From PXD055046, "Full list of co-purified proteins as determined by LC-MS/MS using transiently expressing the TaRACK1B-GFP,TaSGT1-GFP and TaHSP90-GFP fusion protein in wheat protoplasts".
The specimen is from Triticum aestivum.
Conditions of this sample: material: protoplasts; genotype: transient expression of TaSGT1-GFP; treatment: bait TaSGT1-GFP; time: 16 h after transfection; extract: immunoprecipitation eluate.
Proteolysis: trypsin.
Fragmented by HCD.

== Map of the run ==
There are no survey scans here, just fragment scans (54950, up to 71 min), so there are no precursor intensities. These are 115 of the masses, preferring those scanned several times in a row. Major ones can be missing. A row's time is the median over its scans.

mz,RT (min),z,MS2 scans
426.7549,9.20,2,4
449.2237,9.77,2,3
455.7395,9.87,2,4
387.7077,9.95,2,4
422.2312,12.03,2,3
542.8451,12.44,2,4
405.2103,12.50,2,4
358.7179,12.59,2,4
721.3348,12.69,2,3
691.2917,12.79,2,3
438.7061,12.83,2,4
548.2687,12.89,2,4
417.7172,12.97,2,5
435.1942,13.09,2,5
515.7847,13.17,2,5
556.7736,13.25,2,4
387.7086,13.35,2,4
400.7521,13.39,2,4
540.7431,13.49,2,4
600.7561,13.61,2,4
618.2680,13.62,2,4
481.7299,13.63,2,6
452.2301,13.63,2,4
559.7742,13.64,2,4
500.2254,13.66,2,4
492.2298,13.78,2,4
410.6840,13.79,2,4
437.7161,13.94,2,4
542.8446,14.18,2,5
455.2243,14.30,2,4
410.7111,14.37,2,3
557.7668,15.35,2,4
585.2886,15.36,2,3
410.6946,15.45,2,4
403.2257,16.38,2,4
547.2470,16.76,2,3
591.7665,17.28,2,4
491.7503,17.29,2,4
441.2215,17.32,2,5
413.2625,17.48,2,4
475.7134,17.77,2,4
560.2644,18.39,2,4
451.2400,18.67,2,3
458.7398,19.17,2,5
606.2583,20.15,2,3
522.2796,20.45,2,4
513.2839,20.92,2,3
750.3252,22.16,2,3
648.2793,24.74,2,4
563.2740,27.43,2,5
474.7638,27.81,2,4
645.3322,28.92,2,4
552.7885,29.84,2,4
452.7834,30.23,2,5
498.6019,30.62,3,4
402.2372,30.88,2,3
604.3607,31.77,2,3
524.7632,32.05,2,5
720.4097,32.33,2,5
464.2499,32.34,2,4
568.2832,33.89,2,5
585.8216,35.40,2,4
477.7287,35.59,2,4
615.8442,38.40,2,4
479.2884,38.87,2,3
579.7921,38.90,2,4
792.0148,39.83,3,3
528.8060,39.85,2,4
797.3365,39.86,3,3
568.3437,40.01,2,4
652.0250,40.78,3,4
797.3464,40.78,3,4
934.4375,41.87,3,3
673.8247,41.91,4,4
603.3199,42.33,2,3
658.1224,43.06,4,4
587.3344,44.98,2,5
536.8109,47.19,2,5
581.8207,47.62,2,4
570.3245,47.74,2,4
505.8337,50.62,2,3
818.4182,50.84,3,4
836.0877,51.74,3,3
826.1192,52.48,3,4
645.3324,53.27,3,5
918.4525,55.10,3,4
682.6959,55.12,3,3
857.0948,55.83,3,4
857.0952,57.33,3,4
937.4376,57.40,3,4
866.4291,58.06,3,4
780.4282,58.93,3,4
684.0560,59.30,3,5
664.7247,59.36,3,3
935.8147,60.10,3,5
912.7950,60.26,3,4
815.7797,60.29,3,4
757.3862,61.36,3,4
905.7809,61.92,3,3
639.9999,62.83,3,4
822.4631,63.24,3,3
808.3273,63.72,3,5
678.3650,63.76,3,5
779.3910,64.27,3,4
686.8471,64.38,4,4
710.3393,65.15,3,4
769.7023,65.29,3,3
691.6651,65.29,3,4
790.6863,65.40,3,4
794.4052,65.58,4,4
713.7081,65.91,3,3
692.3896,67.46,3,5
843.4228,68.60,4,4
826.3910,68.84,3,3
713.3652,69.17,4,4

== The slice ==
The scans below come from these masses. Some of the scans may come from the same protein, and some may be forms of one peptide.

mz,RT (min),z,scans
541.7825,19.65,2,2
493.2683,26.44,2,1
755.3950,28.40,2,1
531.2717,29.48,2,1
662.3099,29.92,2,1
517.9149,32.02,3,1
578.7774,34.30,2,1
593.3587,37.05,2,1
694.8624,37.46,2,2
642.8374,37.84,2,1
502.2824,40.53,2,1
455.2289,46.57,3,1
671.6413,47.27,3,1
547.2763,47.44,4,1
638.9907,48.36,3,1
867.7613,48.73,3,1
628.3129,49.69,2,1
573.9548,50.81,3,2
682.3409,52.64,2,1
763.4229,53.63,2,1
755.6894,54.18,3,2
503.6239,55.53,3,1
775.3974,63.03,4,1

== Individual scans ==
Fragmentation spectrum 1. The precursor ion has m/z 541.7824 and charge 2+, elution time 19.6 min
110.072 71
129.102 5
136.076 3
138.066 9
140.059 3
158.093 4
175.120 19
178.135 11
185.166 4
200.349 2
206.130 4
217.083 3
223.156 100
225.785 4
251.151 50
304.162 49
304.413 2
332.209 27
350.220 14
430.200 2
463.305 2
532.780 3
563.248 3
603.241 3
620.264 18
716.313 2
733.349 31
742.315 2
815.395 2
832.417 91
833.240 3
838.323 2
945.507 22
Sequences that fit: {"HIVIGSGDER": "99%"}
Protein: Lipoxygenase (LOC123190851, A0A3B6B7P9)
Fragment assignments: 110.072 imm H, 158.093 y1-NH3, 175.120 y1, 223.156 a2, 251.151 b2, 304.162 y2, 332.209 b3-H2O, 350.220 b3, 463.305 b4, 532.780 precursor-H2O^2, 563.248 y5, 603.241 y6-NH3, 620.264 y6, 733.349 y7, 815.395 y8-NH3, 832.417 y8, 945.507 y9

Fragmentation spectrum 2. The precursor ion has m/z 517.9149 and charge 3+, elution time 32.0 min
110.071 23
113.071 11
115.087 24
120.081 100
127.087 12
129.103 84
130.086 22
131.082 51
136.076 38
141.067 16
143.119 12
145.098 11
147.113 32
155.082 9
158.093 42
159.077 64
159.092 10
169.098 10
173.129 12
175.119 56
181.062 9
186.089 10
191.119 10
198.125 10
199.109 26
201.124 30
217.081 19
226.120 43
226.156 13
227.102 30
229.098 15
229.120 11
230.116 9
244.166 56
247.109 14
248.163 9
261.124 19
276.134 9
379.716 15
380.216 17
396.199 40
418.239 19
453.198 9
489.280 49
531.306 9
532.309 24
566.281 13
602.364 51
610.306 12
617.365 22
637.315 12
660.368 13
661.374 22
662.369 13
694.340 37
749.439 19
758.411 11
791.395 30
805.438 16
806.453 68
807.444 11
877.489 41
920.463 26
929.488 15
Sequences that fit: {"NAFDDDEKPYLPK": "85%"}
Protein: Asparagine synthetase [glutamine-hydrolyzing] (LOC123144757, A0A3B5Z514)
Fragment assignments: 120.081 imm F, 129.103 y1-H2O, 130.086 y1-NH3, 136.076 imm Y, 147.113 y1, 158.093 a2, 186.089 b2, 226.156 y2-H2O, 244.166 y2, 610.306 y10^2, 617.365 y5

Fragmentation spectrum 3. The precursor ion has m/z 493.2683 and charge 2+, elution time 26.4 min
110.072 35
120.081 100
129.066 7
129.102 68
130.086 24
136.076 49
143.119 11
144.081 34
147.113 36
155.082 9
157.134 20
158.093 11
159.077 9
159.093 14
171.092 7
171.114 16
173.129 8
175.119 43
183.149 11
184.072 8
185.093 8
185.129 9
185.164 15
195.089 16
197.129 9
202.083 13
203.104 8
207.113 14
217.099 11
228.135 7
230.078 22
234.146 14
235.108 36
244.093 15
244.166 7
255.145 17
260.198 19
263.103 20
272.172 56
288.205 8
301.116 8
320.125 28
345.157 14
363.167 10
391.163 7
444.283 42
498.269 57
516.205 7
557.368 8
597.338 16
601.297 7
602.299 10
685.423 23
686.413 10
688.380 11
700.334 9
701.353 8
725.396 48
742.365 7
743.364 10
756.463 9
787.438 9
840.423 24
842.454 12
Sequences that fit: {"NDAGALPLSK": "99%"}
Protein: Fibronectin type III-like domain-containing protein (CFC21_089181, A0A9R1IL53)
Fragment assignments: 129.102 y1-H2O, 130.086 y1-NH3, 147.113 y1, 202.083 a2, 230.078 b2, 234.146 y2, 301.116 b3, 444.283 y4, 557.368 y5, 685.423 y7, 756.463 y8

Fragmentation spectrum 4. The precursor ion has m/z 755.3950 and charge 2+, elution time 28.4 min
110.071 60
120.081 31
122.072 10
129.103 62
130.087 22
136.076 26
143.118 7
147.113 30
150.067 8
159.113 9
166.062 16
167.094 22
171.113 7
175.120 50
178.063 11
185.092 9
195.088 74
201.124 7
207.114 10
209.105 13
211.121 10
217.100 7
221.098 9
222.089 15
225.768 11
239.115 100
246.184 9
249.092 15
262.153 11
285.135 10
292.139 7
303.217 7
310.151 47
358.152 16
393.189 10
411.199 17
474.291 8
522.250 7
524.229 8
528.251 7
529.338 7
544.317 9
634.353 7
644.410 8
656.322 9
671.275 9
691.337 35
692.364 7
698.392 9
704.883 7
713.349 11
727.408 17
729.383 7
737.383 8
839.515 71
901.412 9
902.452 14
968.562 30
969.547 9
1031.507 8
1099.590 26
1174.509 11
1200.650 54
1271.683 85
Sequences that fit: {"THATMEPVVIAANR": "50%", "THATMEPVVLAANR": "50%"}
Protein: Lipoxygenase (LOC123190851, A0A3B6B7P9)
Fragment assignments for the first candidate: 110.071 imm H, 175.120 y1, 209.105 int(HA), 211.121 a2, 239.115 b2, 292.139 b3-H2O, 310.151 b3, 393.189 b4-H2O, 411.199 b4, 524.229 b5-H2O, 544.317 y5, 671.275 b6, 704.883 y13^2, 839.515 y8, 968.562 y9, 1099.590 y10, 1200.650 y11, 1271.683 y12

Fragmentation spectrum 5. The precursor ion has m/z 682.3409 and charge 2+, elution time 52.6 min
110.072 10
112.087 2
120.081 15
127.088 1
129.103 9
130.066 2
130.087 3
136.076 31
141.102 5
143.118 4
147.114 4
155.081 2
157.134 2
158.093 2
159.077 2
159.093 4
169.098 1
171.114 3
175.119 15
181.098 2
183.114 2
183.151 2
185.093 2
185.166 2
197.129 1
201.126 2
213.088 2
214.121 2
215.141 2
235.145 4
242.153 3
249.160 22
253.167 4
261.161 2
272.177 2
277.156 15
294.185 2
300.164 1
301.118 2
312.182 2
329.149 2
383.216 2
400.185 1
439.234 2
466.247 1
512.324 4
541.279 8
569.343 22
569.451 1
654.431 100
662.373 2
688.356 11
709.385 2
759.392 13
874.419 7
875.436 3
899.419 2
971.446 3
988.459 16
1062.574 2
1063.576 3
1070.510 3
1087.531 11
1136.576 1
Sequences that fit: {"LYVNDAFGTAHR": "99%"}
Fragment assignments: 110.072 imm H, 112.087 imm R-NH3, 120.081 imm F, 136.076 imm Y, 158.093 y1-NH3, 159.077 int(GT), 175.119 y1, 214.121 int(VN), 249.160 a2, 277.156 b2, 301.118 int(NDA), 312.182 y2, 329.149 int(VND), 383.216 y3, 400.185 int(VNDA), 688.356 y6, 759.392 y7, 874.419 y8, 988.459 y9, 1070.510 y10-NH3, 1087.531 y10

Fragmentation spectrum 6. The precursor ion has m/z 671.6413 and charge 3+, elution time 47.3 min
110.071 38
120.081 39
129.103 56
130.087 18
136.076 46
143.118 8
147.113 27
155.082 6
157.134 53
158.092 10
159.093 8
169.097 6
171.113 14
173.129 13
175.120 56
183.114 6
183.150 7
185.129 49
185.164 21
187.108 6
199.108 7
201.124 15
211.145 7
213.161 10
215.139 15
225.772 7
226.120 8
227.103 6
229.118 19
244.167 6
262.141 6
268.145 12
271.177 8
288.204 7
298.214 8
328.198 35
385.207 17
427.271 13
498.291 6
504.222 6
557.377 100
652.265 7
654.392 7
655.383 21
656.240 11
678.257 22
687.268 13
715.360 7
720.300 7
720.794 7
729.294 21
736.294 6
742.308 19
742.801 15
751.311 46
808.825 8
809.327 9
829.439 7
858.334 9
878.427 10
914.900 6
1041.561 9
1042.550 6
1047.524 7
Sequences that fit: {"LAIVDPTSGDQPLYNEDK with a calcium ion in place of two protons (+37.947 Da) (unlocalised)": "40%"}
Protein: Asparagine synthetase [glutamine-hydrolyzing] (LOC123144757, A0A3B5Z514), if the peptide is right
Fragment assignments: 129.103 y1-H2O, 130.087 y1-NH3, 136.076 imm Y, 147.113 y1, 157.134 a2, 185.129 b2, 262.141 y2, 298.214 b3, 652.265 y11^2, 742.308 y13-H2O^2, 742.801 y13-NH3^2, 751.311 y13^2, 808.825 y14^2, 809.327 y14^2 isotope, 878.427 y7, 914.900 y16^2

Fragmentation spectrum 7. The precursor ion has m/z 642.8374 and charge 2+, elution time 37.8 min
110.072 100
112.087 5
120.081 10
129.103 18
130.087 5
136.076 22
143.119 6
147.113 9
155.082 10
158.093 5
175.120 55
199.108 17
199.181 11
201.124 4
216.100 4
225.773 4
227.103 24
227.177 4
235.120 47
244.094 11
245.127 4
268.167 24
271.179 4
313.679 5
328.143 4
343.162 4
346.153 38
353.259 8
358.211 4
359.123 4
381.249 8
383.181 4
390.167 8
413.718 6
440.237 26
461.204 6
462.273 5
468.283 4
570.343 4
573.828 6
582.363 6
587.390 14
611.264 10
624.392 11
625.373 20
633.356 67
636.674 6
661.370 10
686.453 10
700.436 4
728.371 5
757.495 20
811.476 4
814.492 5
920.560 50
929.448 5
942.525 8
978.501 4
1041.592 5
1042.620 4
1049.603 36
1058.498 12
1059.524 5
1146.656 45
Sequences that fit: {"NEVMQLNAPIR": "90%"}
Protein: COP9 signalosome complex subunit 3 (CFC21_103226, A0A9R1M777)
Fragment assignments: 112.087 imm R-NH3, 158.093 y1-NH3, 175.120 y1, 216.100 a2, 244.094 b2, 271.179 y2-NH3, 343.162 b3, 570.343 y5, 811.476 y7, 942.525 y8, 1041.592 y9
Probably mixed in: HPEYAVSVLLR (2+), giving 235.120 b2, 587.390 y5, 757.495 y7, 920.560 y8, 1049.603 y9, 1146.656 y10

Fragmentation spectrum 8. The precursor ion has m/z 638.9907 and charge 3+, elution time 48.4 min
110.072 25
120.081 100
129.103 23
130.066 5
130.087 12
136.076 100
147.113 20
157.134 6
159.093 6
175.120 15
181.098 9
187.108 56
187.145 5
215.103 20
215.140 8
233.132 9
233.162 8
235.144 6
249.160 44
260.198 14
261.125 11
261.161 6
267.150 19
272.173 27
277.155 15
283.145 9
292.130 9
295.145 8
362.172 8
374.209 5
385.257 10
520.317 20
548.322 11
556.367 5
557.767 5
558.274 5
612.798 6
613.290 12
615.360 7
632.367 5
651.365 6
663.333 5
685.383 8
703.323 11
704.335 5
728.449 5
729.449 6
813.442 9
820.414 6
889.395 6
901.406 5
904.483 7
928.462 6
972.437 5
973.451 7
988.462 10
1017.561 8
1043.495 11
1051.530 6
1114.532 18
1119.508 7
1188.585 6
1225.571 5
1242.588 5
Sequences that fit: {"LYVVDHHDWVMPYLK": "99%"}
Protein: Lipoxygenase (LOC123190851, A0A3B6B7P9)
Fragment assignments: 110.072 imm H, 129.103 y1-H2O, 130.087 y1-NH3, 136.076 imm Y, 147.113 y1, 159.093 imm W, 249.160 a2, 260.198 y2, 277.155 b2, 374.209 int(PYL), 520.317 y4, 651.365 y5, 663.333 y10^2, 1051.530 y8, 1188.585 y9
Probably mixed in: DVFFYQADDQHYIPR (3+), giving 175.120 y1, 215.103 b2, 272.173 y2, 362.172 b3, 385.257 y3, 548.322 y4, 685.383 y5, 813.442 y6, 928.462 y7, 1043.495 y8, 1114.532 y9, 1242.588 y10

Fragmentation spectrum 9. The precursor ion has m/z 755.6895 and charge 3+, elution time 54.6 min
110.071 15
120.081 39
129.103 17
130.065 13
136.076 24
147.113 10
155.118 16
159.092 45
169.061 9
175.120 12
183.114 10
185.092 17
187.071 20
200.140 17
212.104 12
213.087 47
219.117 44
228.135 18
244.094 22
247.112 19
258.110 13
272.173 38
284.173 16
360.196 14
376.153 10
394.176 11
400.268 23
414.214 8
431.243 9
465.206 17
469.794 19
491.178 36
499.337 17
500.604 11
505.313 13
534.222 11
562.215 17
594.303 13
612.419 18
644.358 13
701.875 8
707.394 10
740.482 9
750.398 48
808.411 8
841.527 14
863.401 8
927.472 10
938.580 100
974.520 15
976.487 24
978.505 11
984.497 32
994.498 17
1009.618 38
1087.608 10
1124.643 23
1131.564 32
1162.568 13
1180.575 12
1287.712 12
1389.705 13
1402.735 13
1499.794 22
Sequences that fit: {"M(+15.99)VLSGEGSDEIFGGYLYFHK": "40%", "M(+15.99)VISGEGSDEIFGGYLYFHK": "40%", "M(+15.99)VISGEGSDELFGGYLYFHK": "20%"}
Protein: Asparagine synthetase [glutamine-hydrolyzing] (LOC123144757, A0A3B5Z514)
Fragment assignments for the first candidate: 110.071 imm H, 120.081 imm F, 129.103 y1-H2O, 136.076 imm Y, 147.113 y1, 183.114 b2-CH4SO, 219.117 a2, 244.094 int(GEG), 247.112 b2, 284.173 y2, 360.196 b3, 414.214 y3-NH3, 431.243 y3, 594.303 y4, 707.394 y5, 927.472 y7, 984.497 y8, 1131.564 y9
Probably mixed in: EGAATAVSHGLWLNIPDYDAPTQLVKPR (4+), giving 175.120 y1, 187.071 b2, 258.110 b3, 272.173 y2, 400.268 y3, 499.337 y4, 612.419 y5, 740.482 y6, 841.527 y7, 938.580 y8, 994.498 b11, 1009.618 y9, 1124.643 y10, 1180.575 b12, 1287.712 y11, 1402.735 y12, 1499.794 y13

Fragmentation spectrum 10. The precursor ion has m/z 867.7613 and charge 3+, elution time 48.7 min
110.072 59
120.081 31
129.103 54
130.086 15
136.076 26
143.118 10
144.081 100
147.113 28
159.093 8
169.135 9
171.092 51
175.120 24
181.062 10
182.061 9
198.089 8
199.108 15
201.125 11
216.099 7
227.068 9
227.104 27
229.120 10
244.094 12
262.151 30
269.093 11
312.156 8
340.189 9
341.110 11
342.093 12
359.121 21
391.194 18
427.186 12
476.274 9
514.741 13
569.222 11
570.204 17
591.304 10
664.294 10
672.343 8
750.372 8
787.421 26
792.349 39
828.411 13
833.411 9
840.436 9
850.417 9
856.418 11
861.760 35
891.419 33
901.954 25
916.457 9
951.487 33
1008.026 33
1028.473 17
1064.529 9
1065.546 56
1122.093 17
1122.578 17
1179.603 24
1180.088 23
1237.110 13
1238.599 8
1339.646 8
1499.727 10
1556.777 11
Sequences that fit: none found

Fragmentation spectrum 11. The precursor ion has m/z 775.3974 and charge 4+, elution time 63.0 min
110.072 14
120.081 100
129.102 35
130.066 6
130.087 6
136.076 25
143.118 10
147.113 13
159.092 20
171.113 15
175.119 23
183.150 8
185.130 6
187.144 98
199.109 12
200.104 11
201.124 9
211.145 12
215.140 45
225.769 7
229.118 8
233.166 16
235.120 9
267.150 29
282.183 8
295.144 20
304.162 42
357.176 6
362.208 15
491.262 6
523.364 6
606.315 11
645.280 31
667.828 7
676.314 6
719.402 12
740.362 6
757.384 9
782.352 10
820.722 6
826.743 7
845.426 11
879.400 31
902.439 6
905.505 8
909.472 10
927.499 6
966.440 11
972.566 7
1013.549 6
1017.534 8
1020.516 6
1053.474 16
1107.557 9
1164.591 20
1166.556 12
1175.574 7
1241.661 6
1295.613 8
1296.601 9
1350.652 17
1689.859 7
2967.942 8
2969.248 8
Sequences that fit: {"TLFFLQDDSTLKPLAIELSSPHPEDER": "99%"}
Protein: Lipoxygenase (LOC123190851, A0A3B6B7P9)
Fragment assignments: 110.072 imm H, 120.081 imm F, 175.119 y1, 183.150 int(PL-CO), 185.130 int(LA), 187.144 a2, 201.124 int(LS), 211.145 int(PL), 215.140 b2, 235.120 int(PH), 267.150 int(FF-CO), 282.183 int(PLA), 295.144 int(FF), 304.162 y2, 357.176 int(LQD), 362.208 b3, 491.262 b4-H2O, 645.280 y5, 740.362 y13^2, 782.352 y6, 845.426 y15^2, 879.400 y7, 909.472 y16^2, 966.440 y8, 1053.474 y9, 1166.556 y10, 1689.859 y15

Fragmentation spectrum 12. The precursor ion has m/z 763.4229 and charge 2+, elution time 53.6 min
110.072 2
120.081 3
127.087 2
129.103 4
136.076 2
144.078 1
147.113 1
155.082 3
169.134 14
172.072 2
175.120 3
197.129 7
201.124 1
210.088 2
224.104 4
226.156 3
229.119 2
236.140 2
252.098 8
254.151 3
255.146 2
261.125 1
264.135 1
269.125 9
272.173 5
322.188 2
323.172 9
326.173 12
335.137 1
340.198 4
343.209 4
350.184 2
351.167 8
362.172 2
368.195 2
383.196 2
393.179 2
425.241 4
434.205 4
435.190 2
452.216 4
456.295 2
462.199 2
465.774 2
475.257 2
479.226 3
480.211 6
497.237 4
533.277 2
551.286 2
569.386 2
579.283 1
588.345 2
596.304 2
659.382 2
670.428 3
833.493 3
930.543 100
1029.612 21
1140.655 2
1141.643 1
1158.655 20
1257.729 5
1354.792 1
Sequences that fit: {"NGPVEVPYTLLAPR": "99%"}
Protein: Lipoxygenase (LOC123190851, A0A3B6B7P9)
Fragment assignments: 127.087 int(GP-CO), 136.076 imm Y, 144.078 a2, 155.082 int(GP), 169.134 int(PV-CO), 172.072 b2, 175.120 y1, 197.129 int(PV), 201.124 int(VE-CO), 229.119 int(VE), 252.098 b3-NH3, 254.151 int(GPV), 255.146 y2-NH3, 261.125 int(PY), 269.125 b3, 272.173 y2, 326.173 int(PVE), 340.198 a4, 343.209 y3, 350.184 b4-H2O, 351.167 b4-NH3, 362.172 int(PYT), 368.195 b4, 383.196 int(GPVE), 425.241 int(PVEV), 456.295 y4, 465.774 y8^2, 475.257 int(PYTL), 479.226 b5-H2O, 480.211 b5-NH3, 497.237 b5, 569.386 y5, 579.283 b6-NH3, 588.345 int(PYTLL), 596.304 b6, 659.382 int(PYTLLA), 670.428 y6, 833.493 y7, 930.543 y8, 1029.612 y9, 1140.655 y10-H2O, 1158.655 y10, 1257.729 y11, 1354.792 y12

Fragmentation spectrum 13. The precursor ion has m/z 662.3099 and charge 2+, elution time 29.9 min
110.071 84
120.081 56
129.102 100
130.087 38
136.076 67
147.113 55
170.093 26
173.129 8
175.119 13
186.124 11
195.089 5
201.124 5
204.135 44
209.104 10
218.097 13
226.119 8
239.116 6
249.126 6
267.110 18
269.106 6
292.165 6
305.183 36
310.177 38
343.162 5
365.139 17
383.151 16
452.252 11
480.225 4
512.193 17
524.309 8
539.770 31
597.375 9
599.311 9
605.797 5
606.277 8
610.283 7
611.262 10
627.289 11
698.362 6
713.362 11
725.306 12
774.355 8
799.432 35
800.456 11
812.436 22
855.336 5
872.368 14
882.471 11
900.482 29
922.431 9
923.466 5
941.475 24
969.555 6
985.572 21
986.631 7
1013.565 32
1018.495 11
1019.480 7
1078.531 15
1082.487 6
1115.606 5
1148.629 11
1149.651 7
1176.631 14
Sequences that fit: {"NMHEVNFFTGK": "99%"}
Protein: Lipoxygenase (LOC123190851, A0A3B6B7P9)
Fragment assignments: 110.071 imm H, 120.081 imm F, 129.102 y1-H2O, 130.087 y1-NH3, 147.113 y1, 186.124 y2-H2O, 204.135 y2, 218.097 a2, 239.116 int(HE-CO), 249.126 int(FT), 267.110 int(HE), 269.106 int(MH), 305.183 y3, 343.162 int(EVN), 365.139 b3-H2O, 383.151 b3, 452.252 y4, 480.225 int(HEVN), 512.193 b4, 539.770 y9^2, 611.262 b5, 713.362 y6, 725.306 b6, 812.436 y7, 872.368 b7, 923.466 y8-H2O, 941.475 y8, 1078.531 y9

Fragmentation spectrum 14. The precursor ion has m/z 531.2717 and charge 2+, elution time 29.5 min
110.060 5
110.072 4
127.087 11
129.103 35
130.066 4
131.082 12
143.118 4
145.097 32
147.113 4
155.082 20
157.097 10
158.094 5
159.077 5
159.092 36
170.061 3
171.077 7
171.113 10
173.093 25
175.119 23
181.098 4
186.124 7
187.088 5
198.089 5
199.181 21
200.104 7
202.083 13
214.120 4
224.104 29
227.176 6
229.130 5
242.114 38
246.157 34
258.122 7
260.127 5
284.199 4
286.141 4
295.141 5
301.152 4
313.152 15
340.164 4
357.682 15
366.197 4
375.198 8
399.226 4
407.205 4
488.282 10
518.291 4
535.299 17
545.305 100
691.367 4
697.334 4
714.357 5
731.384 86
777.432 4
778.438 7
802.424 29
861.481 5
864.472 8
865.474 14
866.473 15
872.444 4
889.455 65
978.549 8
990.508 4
Sequences that fit: {"ATSAWGLEAR": "99%"}
Protein: Asparagine synthetase [glutamine-hydrolyzing] (LOC123144757, A0A3B5Z514)
Fragment assignments: 131.082 int(SA-CO), 143.118 int(GL-CO), 145.097 a2, 155.082 b2-H2O, 158.094 y1-NH3, 159.077 int(SA), 159.092 imm W, 171.113 int(GL), 173.093 b2, 175.119 y1, 229.130 y2-NH3, 242.114 b3-H2O, 246.157 y2, 258.122 int(AW), 260.127 b3, 313.152 b4-H2O, 357.682 y6-NH3^2, 366.197 y6^2, 375.198 y3, 488.282 y4, 545.305 y5, 714.357 y6-NH3, 731.384 y6, 802.424 y7, 889.455 y8, 990.508 y9

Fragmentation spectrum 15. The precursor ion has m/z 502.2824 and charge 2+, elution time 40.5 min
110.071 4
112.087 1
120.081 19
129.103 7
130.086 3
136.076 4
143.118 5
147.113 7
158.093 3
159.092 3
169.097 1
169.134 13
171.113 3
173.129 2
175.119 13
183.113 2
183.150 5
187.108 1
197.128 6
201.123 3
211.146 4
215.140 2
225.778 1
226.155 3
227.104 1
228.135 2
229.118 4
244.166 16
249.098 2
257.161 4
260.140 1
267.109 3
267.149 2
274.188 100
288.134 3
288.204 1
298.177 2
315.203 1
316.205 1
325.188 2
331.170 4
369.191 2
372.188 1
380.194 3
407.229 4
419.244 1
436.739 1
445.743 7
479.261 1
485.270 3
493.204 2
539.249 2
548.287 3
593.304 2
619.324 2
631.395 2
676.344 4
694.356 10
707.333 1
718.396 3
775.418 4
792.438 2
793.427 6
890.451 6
Sequences that fit: {"LPVTWYPK": "99%"}
Protein: Fibronectin type III-like domain-containing protein (CFC21_089181, A0A9R1IL53)
Fragment assignments: 129.103 y1-H2O, 130.086 y1-NH3, 136.076 imm Y, 147.113 y1, 159.092 imm W, 183.150 a2, 211.146 b2, 226.155 y2-H2O, 244.166 y2, 298.177 int(PVT), 407.229 y3, 436.739 y7-H2O^2, 445.743 y7^2, 593.304 y4, 676.344 y5-H2O, 694.356 y5, 775.418 y6-H2O, 793.427 y6

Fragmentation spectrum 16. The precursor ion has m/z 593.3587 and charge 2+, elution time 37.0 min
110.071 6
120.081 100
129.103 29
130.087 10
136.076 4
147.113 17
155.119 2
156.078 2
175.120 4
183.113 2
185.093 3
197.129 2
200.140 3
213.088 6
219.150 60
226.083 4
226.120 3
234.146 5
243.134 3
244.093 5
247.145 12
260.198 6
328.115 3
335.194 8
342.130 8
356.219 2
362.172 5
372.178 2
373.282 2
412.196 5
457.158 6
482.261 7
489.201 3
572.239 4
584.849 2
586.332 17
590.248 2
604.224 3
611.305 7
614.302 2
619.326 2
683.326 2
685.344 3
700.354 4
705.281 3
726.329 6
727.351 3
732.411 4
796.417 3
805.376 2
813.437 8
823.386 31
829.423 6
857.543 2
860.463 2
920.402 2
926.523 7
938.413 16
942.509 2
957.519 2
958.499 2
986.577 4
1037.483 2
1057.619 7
Sequences that fit: {"KAEELELLIK": "99%"}
Protein: Lipoxygenase (LOC123190851, A0A3B6B7P9)
Fragment assignments: 129.103 y1-H2O, 130.087 y1-NH3, 147.113 y1, 183.113 b2-NH3, 200.140 b2, 260.198 y2, 373.282 y3, 584.849 precursor-NH3^2, 683.326 b6-NH3, 700.354 b6, 796.417 b7-NH3, 813.437 b7, 857.543 y7, 926.523 b8, 986.577 y8, 1057.619 y9

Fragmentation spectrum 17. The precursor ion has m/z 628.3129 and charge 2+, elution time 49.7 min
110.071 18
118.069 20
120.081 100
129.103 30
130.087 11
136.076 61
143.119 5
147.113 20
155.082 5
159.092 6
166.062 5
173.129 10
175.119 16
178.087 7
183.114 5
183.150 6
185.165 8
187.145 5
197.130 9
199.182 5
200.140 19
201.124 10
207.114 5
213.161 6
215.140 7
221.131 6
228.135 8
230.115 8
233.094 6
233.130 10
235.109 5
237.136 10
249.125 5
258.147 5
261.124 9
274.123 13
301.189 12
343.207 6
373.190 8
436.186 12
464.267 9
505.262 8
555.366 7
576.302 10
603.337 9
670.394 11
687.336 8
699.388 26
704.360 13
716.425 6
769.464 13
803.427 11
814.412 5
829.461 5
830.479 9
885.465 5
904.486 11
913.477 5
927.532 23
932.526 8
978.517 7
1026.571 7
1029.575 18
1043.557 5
Sequences that fit: {"YNDFIVDLEK": "80%"}
Protein: Serine hydroxymethyltransferase (LOC123052367, A0A3B5Y1D7), if the peptide is right
Fragment assignments: 120.081 imm F, 129.103 y1-H2O, 130.087 y1-NH3, 136.076 imm Y, 147.113 y1, 258.147 y2-H2O, 603.337 y5, 699.388 y6-NH3, 716.425 y6, 978.517 y8

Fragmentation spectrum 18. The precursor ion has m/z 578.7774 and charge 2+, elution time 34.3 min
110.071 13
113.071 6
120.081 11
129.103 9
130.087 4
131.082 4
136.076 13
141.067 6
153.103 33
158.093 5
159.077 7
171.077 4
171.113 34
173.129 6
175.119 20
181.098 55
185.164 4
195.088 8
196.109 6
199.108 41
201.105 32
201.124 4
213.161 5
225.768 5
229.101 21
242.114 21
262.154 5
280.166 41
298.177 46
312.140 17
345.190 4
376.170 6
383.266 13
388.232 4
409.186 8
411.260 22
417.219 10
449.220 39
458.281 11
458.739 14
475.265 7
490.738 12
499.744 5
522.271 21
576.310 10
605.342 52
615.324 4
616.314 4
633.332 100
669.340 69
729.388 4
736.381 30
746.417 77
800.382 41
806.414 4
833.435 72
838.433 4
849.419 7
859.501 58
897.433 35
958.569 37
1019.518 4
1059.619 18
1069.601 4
Sequences that fit: {"ASTPMFLM(+15.99)SR": "99%"}
Protein: Asparagine synthetase [glutamine-hydrolyzing] (LOC123144757, A0A3B5Z514)
Fragment assignments: 120.081 imm F, 131.082 a2, 141.067 b2-H2O, 158.093 y1-NH3, 159.077 b2, 175.119 y1, 242.114 b3-H2O, 262.154 y2, 345.190 y3-CH4SO, 376.170 int(PMF), 409.186 y3, 417.219 y7-CH4SO^2, 449.220 y7^2, 490.738 y8-H2O^2, 499.744 y8^2, 522.271 y4, 605.342 y5-CH4SO, 669.340 y5, 736.381 y6-CH4SO, 800.382 y6, 833.435 y7-CH4SO, 897.433 y7

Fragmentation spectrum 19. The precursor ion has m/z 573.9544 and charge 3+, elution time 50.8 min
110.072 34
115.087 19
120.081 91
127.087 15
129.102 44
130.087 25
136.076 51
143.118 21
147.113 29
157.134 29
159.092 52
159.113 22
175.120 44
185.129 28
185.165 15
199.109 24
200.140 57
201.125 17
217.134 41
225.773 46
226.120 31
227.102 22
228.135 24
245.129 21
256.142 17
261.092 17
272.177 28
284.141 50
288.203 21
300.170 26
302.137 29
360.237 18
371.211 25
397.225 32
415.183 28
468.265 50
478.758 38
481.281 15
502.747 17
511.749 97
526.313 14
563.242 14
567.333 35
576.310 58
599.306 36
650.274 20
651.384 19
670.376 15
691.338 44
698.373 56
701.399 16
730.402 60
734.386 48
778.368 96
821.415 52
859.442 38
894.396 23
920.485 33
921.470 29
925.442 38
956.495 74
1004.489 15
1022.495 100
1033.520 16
Sequences that fit: {"MPWLAVPFSDSEGRK": "99%"}
Protein: protein-disulfide reductase (NRX1-2BL, A0A6G7MC48)
Fragment assignments: 120.081 imm F, 129.102 y1-H2O, 130.087 y1-NH3, 147.113 y1, 159.092 imm W, 360.237 y3, 371.211 int(WLA), 397.225 int(PWL), 415.183 b3, 468.265 int(PWLA), 502.747 y9-H2O^2, 511.749 y9^2, 567.333 int(PWLAV), 576.310 y5, 599.306 b5, 670.376 a6, 691.338 y6, 698.373 b6, 778.368 y7, 925.442 y8, 1004.489 y9-H2O, 1022.495 y9

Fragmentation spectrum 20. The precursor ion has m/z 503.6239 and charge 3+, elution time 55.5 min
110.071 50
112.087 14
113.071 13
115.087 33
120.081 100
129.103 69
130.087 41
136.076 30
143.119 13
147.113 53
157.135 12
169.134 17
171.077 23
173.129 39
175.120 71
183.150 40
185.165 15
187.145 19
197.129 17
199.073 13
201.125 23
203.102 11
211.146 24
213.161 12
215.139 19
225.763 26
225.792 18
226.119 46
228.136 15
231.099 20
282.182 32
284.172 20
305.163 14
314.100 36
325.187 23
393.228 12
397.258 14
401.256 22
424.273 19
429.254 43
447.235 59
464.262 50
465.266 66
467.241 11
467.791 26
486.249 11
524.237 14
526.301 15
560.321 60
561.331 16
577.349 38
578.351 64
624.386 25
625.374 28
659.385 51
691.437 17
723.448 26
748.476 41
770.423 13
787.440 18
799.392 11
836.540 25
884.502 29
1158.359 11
Sequences that fit: {"PIAFPVPQVISANR": "99%"}
Protein: Lipoxygenase (LOC123190851, A0A3B6B7P9)
Fragment assignments: 112.087 imm R-NH3, 120.081 imm F, 175.120 y1, 183.150 a2, 211.146 b2, 282.182 b3, 325.187 int(VPQ), 401.256 a4, 429.254 b4, 447.235 y4, 526.301 b5, 560.321 y5, 625.374 b6, 659.385 y6, 770.423 y7-NH3, 787.440 y7, 884.502 y8

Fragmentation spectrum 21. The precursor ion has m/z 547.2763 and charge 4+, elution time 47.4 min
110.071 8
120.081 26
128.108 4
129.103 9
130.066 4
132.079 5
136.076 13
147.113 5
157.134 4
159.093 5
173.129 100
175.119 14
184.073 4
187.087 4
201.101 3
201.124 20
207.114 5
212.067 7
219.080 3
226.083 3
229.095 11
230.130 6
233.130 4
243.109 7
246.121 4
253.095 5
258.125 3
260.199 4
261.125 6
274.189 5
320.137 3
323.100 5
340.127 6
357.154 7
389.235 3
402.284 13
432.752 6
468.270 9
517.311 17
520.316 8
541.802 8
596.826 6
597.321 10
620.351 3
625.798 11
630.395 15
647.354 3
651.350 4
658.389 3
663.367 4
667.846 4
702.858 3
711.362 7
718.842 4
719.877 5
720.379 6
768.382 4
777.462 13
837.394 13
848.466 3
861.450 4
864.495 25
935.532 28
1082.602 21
Relative to scan 8, the neutral mass is about 271.13 Da heavier. Shared peaks include that scan's y1, y2, y4 and y5.
Sequences that fit: {"DRLYVVDHHDWVMPYLK": "90%"}
Protein: Lipoxygenase (LOC123190851, A0A3B6B7P9)
Fragment assignments: 110.071 imm H, 129.103 y1-H2O, 136.076 imm Y, 147.113 y1, 159.093 imm W, 260.199 y2, 520.316 y4, 625.798 b10^2, 647.354 b5, 651.350 y5, 718.842 b11^2, 768.382 b12^2, 861.450 b7
Probably mixed in: SLNNQFASFIDKVR (3+), giving 175.119 y1, 201.124 b2, 274.189 y2, 402.284 y3, 517.311 y4, 630.395 y5, 777.462 y6, 864.495 y7, 935.532 y8, 1082.602 y9

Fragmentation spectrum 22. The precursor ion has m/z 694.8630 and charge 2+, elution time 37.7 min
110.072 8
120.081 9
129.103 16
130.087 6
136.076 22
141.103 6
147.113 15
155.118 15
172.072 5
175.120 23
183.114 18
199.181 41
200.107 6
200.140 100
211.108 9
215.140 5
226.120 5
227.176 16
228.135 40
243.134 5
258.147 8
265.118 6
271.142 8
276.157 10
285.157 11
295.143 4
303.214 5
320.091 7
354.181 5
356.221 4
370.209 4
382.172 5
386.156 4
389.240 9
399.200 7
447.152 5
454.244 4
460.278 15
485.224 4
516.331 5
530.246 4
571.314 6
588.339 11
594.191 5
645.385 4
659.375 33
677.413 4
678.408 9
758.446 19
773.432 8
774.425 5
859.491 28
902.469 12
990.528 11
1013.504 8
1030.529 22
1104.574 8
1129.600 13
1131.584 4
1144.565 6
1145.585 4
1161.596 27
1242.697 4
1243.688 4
Sequences that fit: {"NLGNMTVAQAIEK": "99%"}
Protein: Lipoxygenase (LOC123190851, A0A3B6B7P9)
Fragment assignments: 129.103 y1-H2O, 130.087 y1-NH3, 147.113 y1, 172.072 int(GN), 200.140 a2, 211.108 b2-NH3, 215.140 int(IE-CO), 228.135 b2, 243.134 int(IE), 258.147 y2-H2O, 271.142 int(AQA), 276.157 y2, 285.157 b3, 370.209 int(VAQA), 382.172 b4-NH3, 389.240 y3, 399.200 b4, 460.278 y4, 530.246 b5, 571.314 y5-NH3, 588.339 y5, 659.375 y6, 758.446 y7, 859.491 y8, 990.528 y9, 1104.574 y10, 1144.565 y11-NH3, 1161.596 y11

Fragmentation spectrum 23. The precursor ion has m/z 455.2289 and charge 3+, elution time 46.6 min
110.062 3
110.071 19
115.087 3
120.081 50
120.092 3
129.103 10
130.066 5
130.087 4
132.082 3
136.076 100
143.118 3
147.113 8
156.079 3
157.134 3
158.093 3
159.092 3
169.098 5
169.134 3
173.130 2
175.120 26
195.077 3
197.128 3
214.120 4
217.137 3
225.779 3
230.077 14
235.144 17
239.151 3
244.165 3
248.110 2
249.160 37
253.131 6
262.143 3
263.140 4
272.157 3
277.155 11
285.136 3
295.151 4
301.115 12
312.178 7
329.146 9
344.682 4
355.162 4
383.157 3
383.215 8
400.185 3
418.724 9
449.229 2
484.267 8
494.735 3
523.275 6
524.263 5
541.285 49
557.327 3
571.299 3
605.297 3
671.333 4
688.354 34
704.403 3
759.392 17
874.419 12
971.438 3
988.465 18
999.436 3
The same neutral mass as scan 5, at another charge, but 6 min earlier. Shared peaks include scan 5's b2, y1, y2, y3, y6, y7, y8 and y9.
Sequences that fit: {"LYVNDAFGTAHR": "99%"}
Fragment assignments: 110.071 imm H, 120.081 imm F, 136.076 imm Y, 158.093 y1-NH3, 175.120 y1, 214.120 int(VN), 230.077 int(ND), 235.144 int(YV-CO), 249.160 a2, 262.143 y5-H2O^2, 263.140 int(YV), 277.155 b2, 295.151 y2-NH3, 301.115 int(NDA), 312.178 y2, 329.146 int(VND), 344.682 y6^2, 383.215 y3, 400.185 int(VNDA), 449.229 precursor-H2O^3, 484.267 y4, 494.735 y9^2, 523.275 y5-H2O, 524.263 y5-NH3, 541.285 y5, 605.297 b5, 671.333 y6-NH3, 688.354 y6, 759.392 y7, 874.419 y8, 971.438 y9-NH3, 988.465 y9

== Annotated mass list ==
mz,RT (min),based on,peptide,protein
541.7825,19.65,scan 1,HIVIGSGDER,Lipoxygenase (A0A3B6B7P9)
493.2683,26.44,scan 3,NDAGALPLSK,Fibronectin type III-like domain-containing protein (A0A9R1IL53)
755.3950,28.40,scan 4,THATMEPVVIAANR (I or L uncertain),Lipoxygenase (A0A3B6B7P9)
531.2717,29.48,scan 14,ATSAWGLEAR,Asparagine synthetase [glutamine-hydrolyzing] (A0A3B5Z514)
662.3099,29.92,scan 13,NMHEVNFFTGK,Lipoxygenase (A0A3B6B7P9)
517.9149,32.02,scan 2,NAFDDDEKPYLPK,Asparagine synthetase [glutamine-hydrolyzing] (A0A3B5Z514)
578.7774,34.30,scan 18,ASTPMFLM(+15.99)SR,Asparagine synthetase [glutamine-hydrolyzing] (A0A3B5Z514)
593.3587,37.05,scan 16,KAEELELLIK,Lipoxygenase (A0A3B6B7P9)
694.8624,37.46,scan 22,NLGNMTVAQAIEK,Lipoxygenase (A0A3B6B7P9)
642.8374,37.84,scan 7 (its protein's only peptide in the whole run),NEVMQLNAPIR,COP9 signalosome complex subunit 3 (A0A9R1M777) (rests on one peptide)
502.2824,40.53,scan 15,LPVTWYPK,Fibronectin type III-like domain-containing protein (A0A9R1IL53)
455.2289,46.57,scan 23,LYVNDAFGTAHR,-
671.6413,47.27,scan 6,LAIVDPTSGDQPLYNEDK with a calcium ion in place of two protons (+37.947 Da) (unlocalised) (only a guess),"Asparagine synthetase [glutamine-hydrolyzing] (A0A3B5Z514), if the peptide is right"
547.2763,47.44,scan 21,DRLYVVDHHDWVMPYLK,Lipoxygenase (A0A3B6B7P9)
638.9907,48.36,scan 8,LYVVDHHDWVMPYLK,Lipoxygenase (A0A3B6B7P9)
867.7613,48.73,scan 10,unknown,-
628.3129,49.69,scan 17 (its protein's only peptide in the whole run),YNDFIVDLEK (uncertain),"Serine hydroxymethyltransferase (A0A3B5Y1D7), if the peptide is right (rests on one peptide)"
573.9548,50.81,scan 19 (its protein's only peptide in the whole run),MPWLAVPFSDSEGRK,NRX1-2BL (rests on one peptide)
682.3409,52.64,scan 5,LYVNDAFGTAHR,-
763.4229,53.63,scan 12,NGPVEVPYTLLAPR,Lipoxygenase (A0A3B6B7P9)
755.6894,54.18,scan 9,M(+15.99)VLSGEGSDEIFGGYLYFHK (I or L uncertain),Asparagine synthetase [glutamine-hydrolyzing] (A0A3B5Z514)
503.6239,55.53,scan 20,PIAFPVPQVISANR,Lipoxygenase (A0A3B6B7P9)
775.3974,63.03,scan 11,TLFFLQDDSTLKPLAIELSSPHPEDER,Lipoxygenase (A0A3B6B7P9)

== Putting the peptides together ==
- Scans 1, 4, 8, 11, 12, 13, 16, 20, 21 and 22: 10 peptides of Lipoxygenase (LOC123190851, A0A3B6B7P9). These scans cover residues 346-359, 413-442, 466-492, 543-556, 584-593, 601-611, 690-699 and 897-910 of its 927 residues.
- Scans 2, 9, 14 and 18: 4 peptides of Asparagine synthetase [glutamine-hydrolyzing] (LOC123144757, A0A3B5Z514). These scans cover residues 320-329, 338-357, 386-395 and 431-443 of its 587 residues. Scan 6 may belong here too.
- Scans 3 and 15: 2 peptides of Fibronectin type III-like domain-containing protein (CFC21_089181, A0A9R1IL53). These scans cover residues 407-416 and 582-589 of its 774 residues.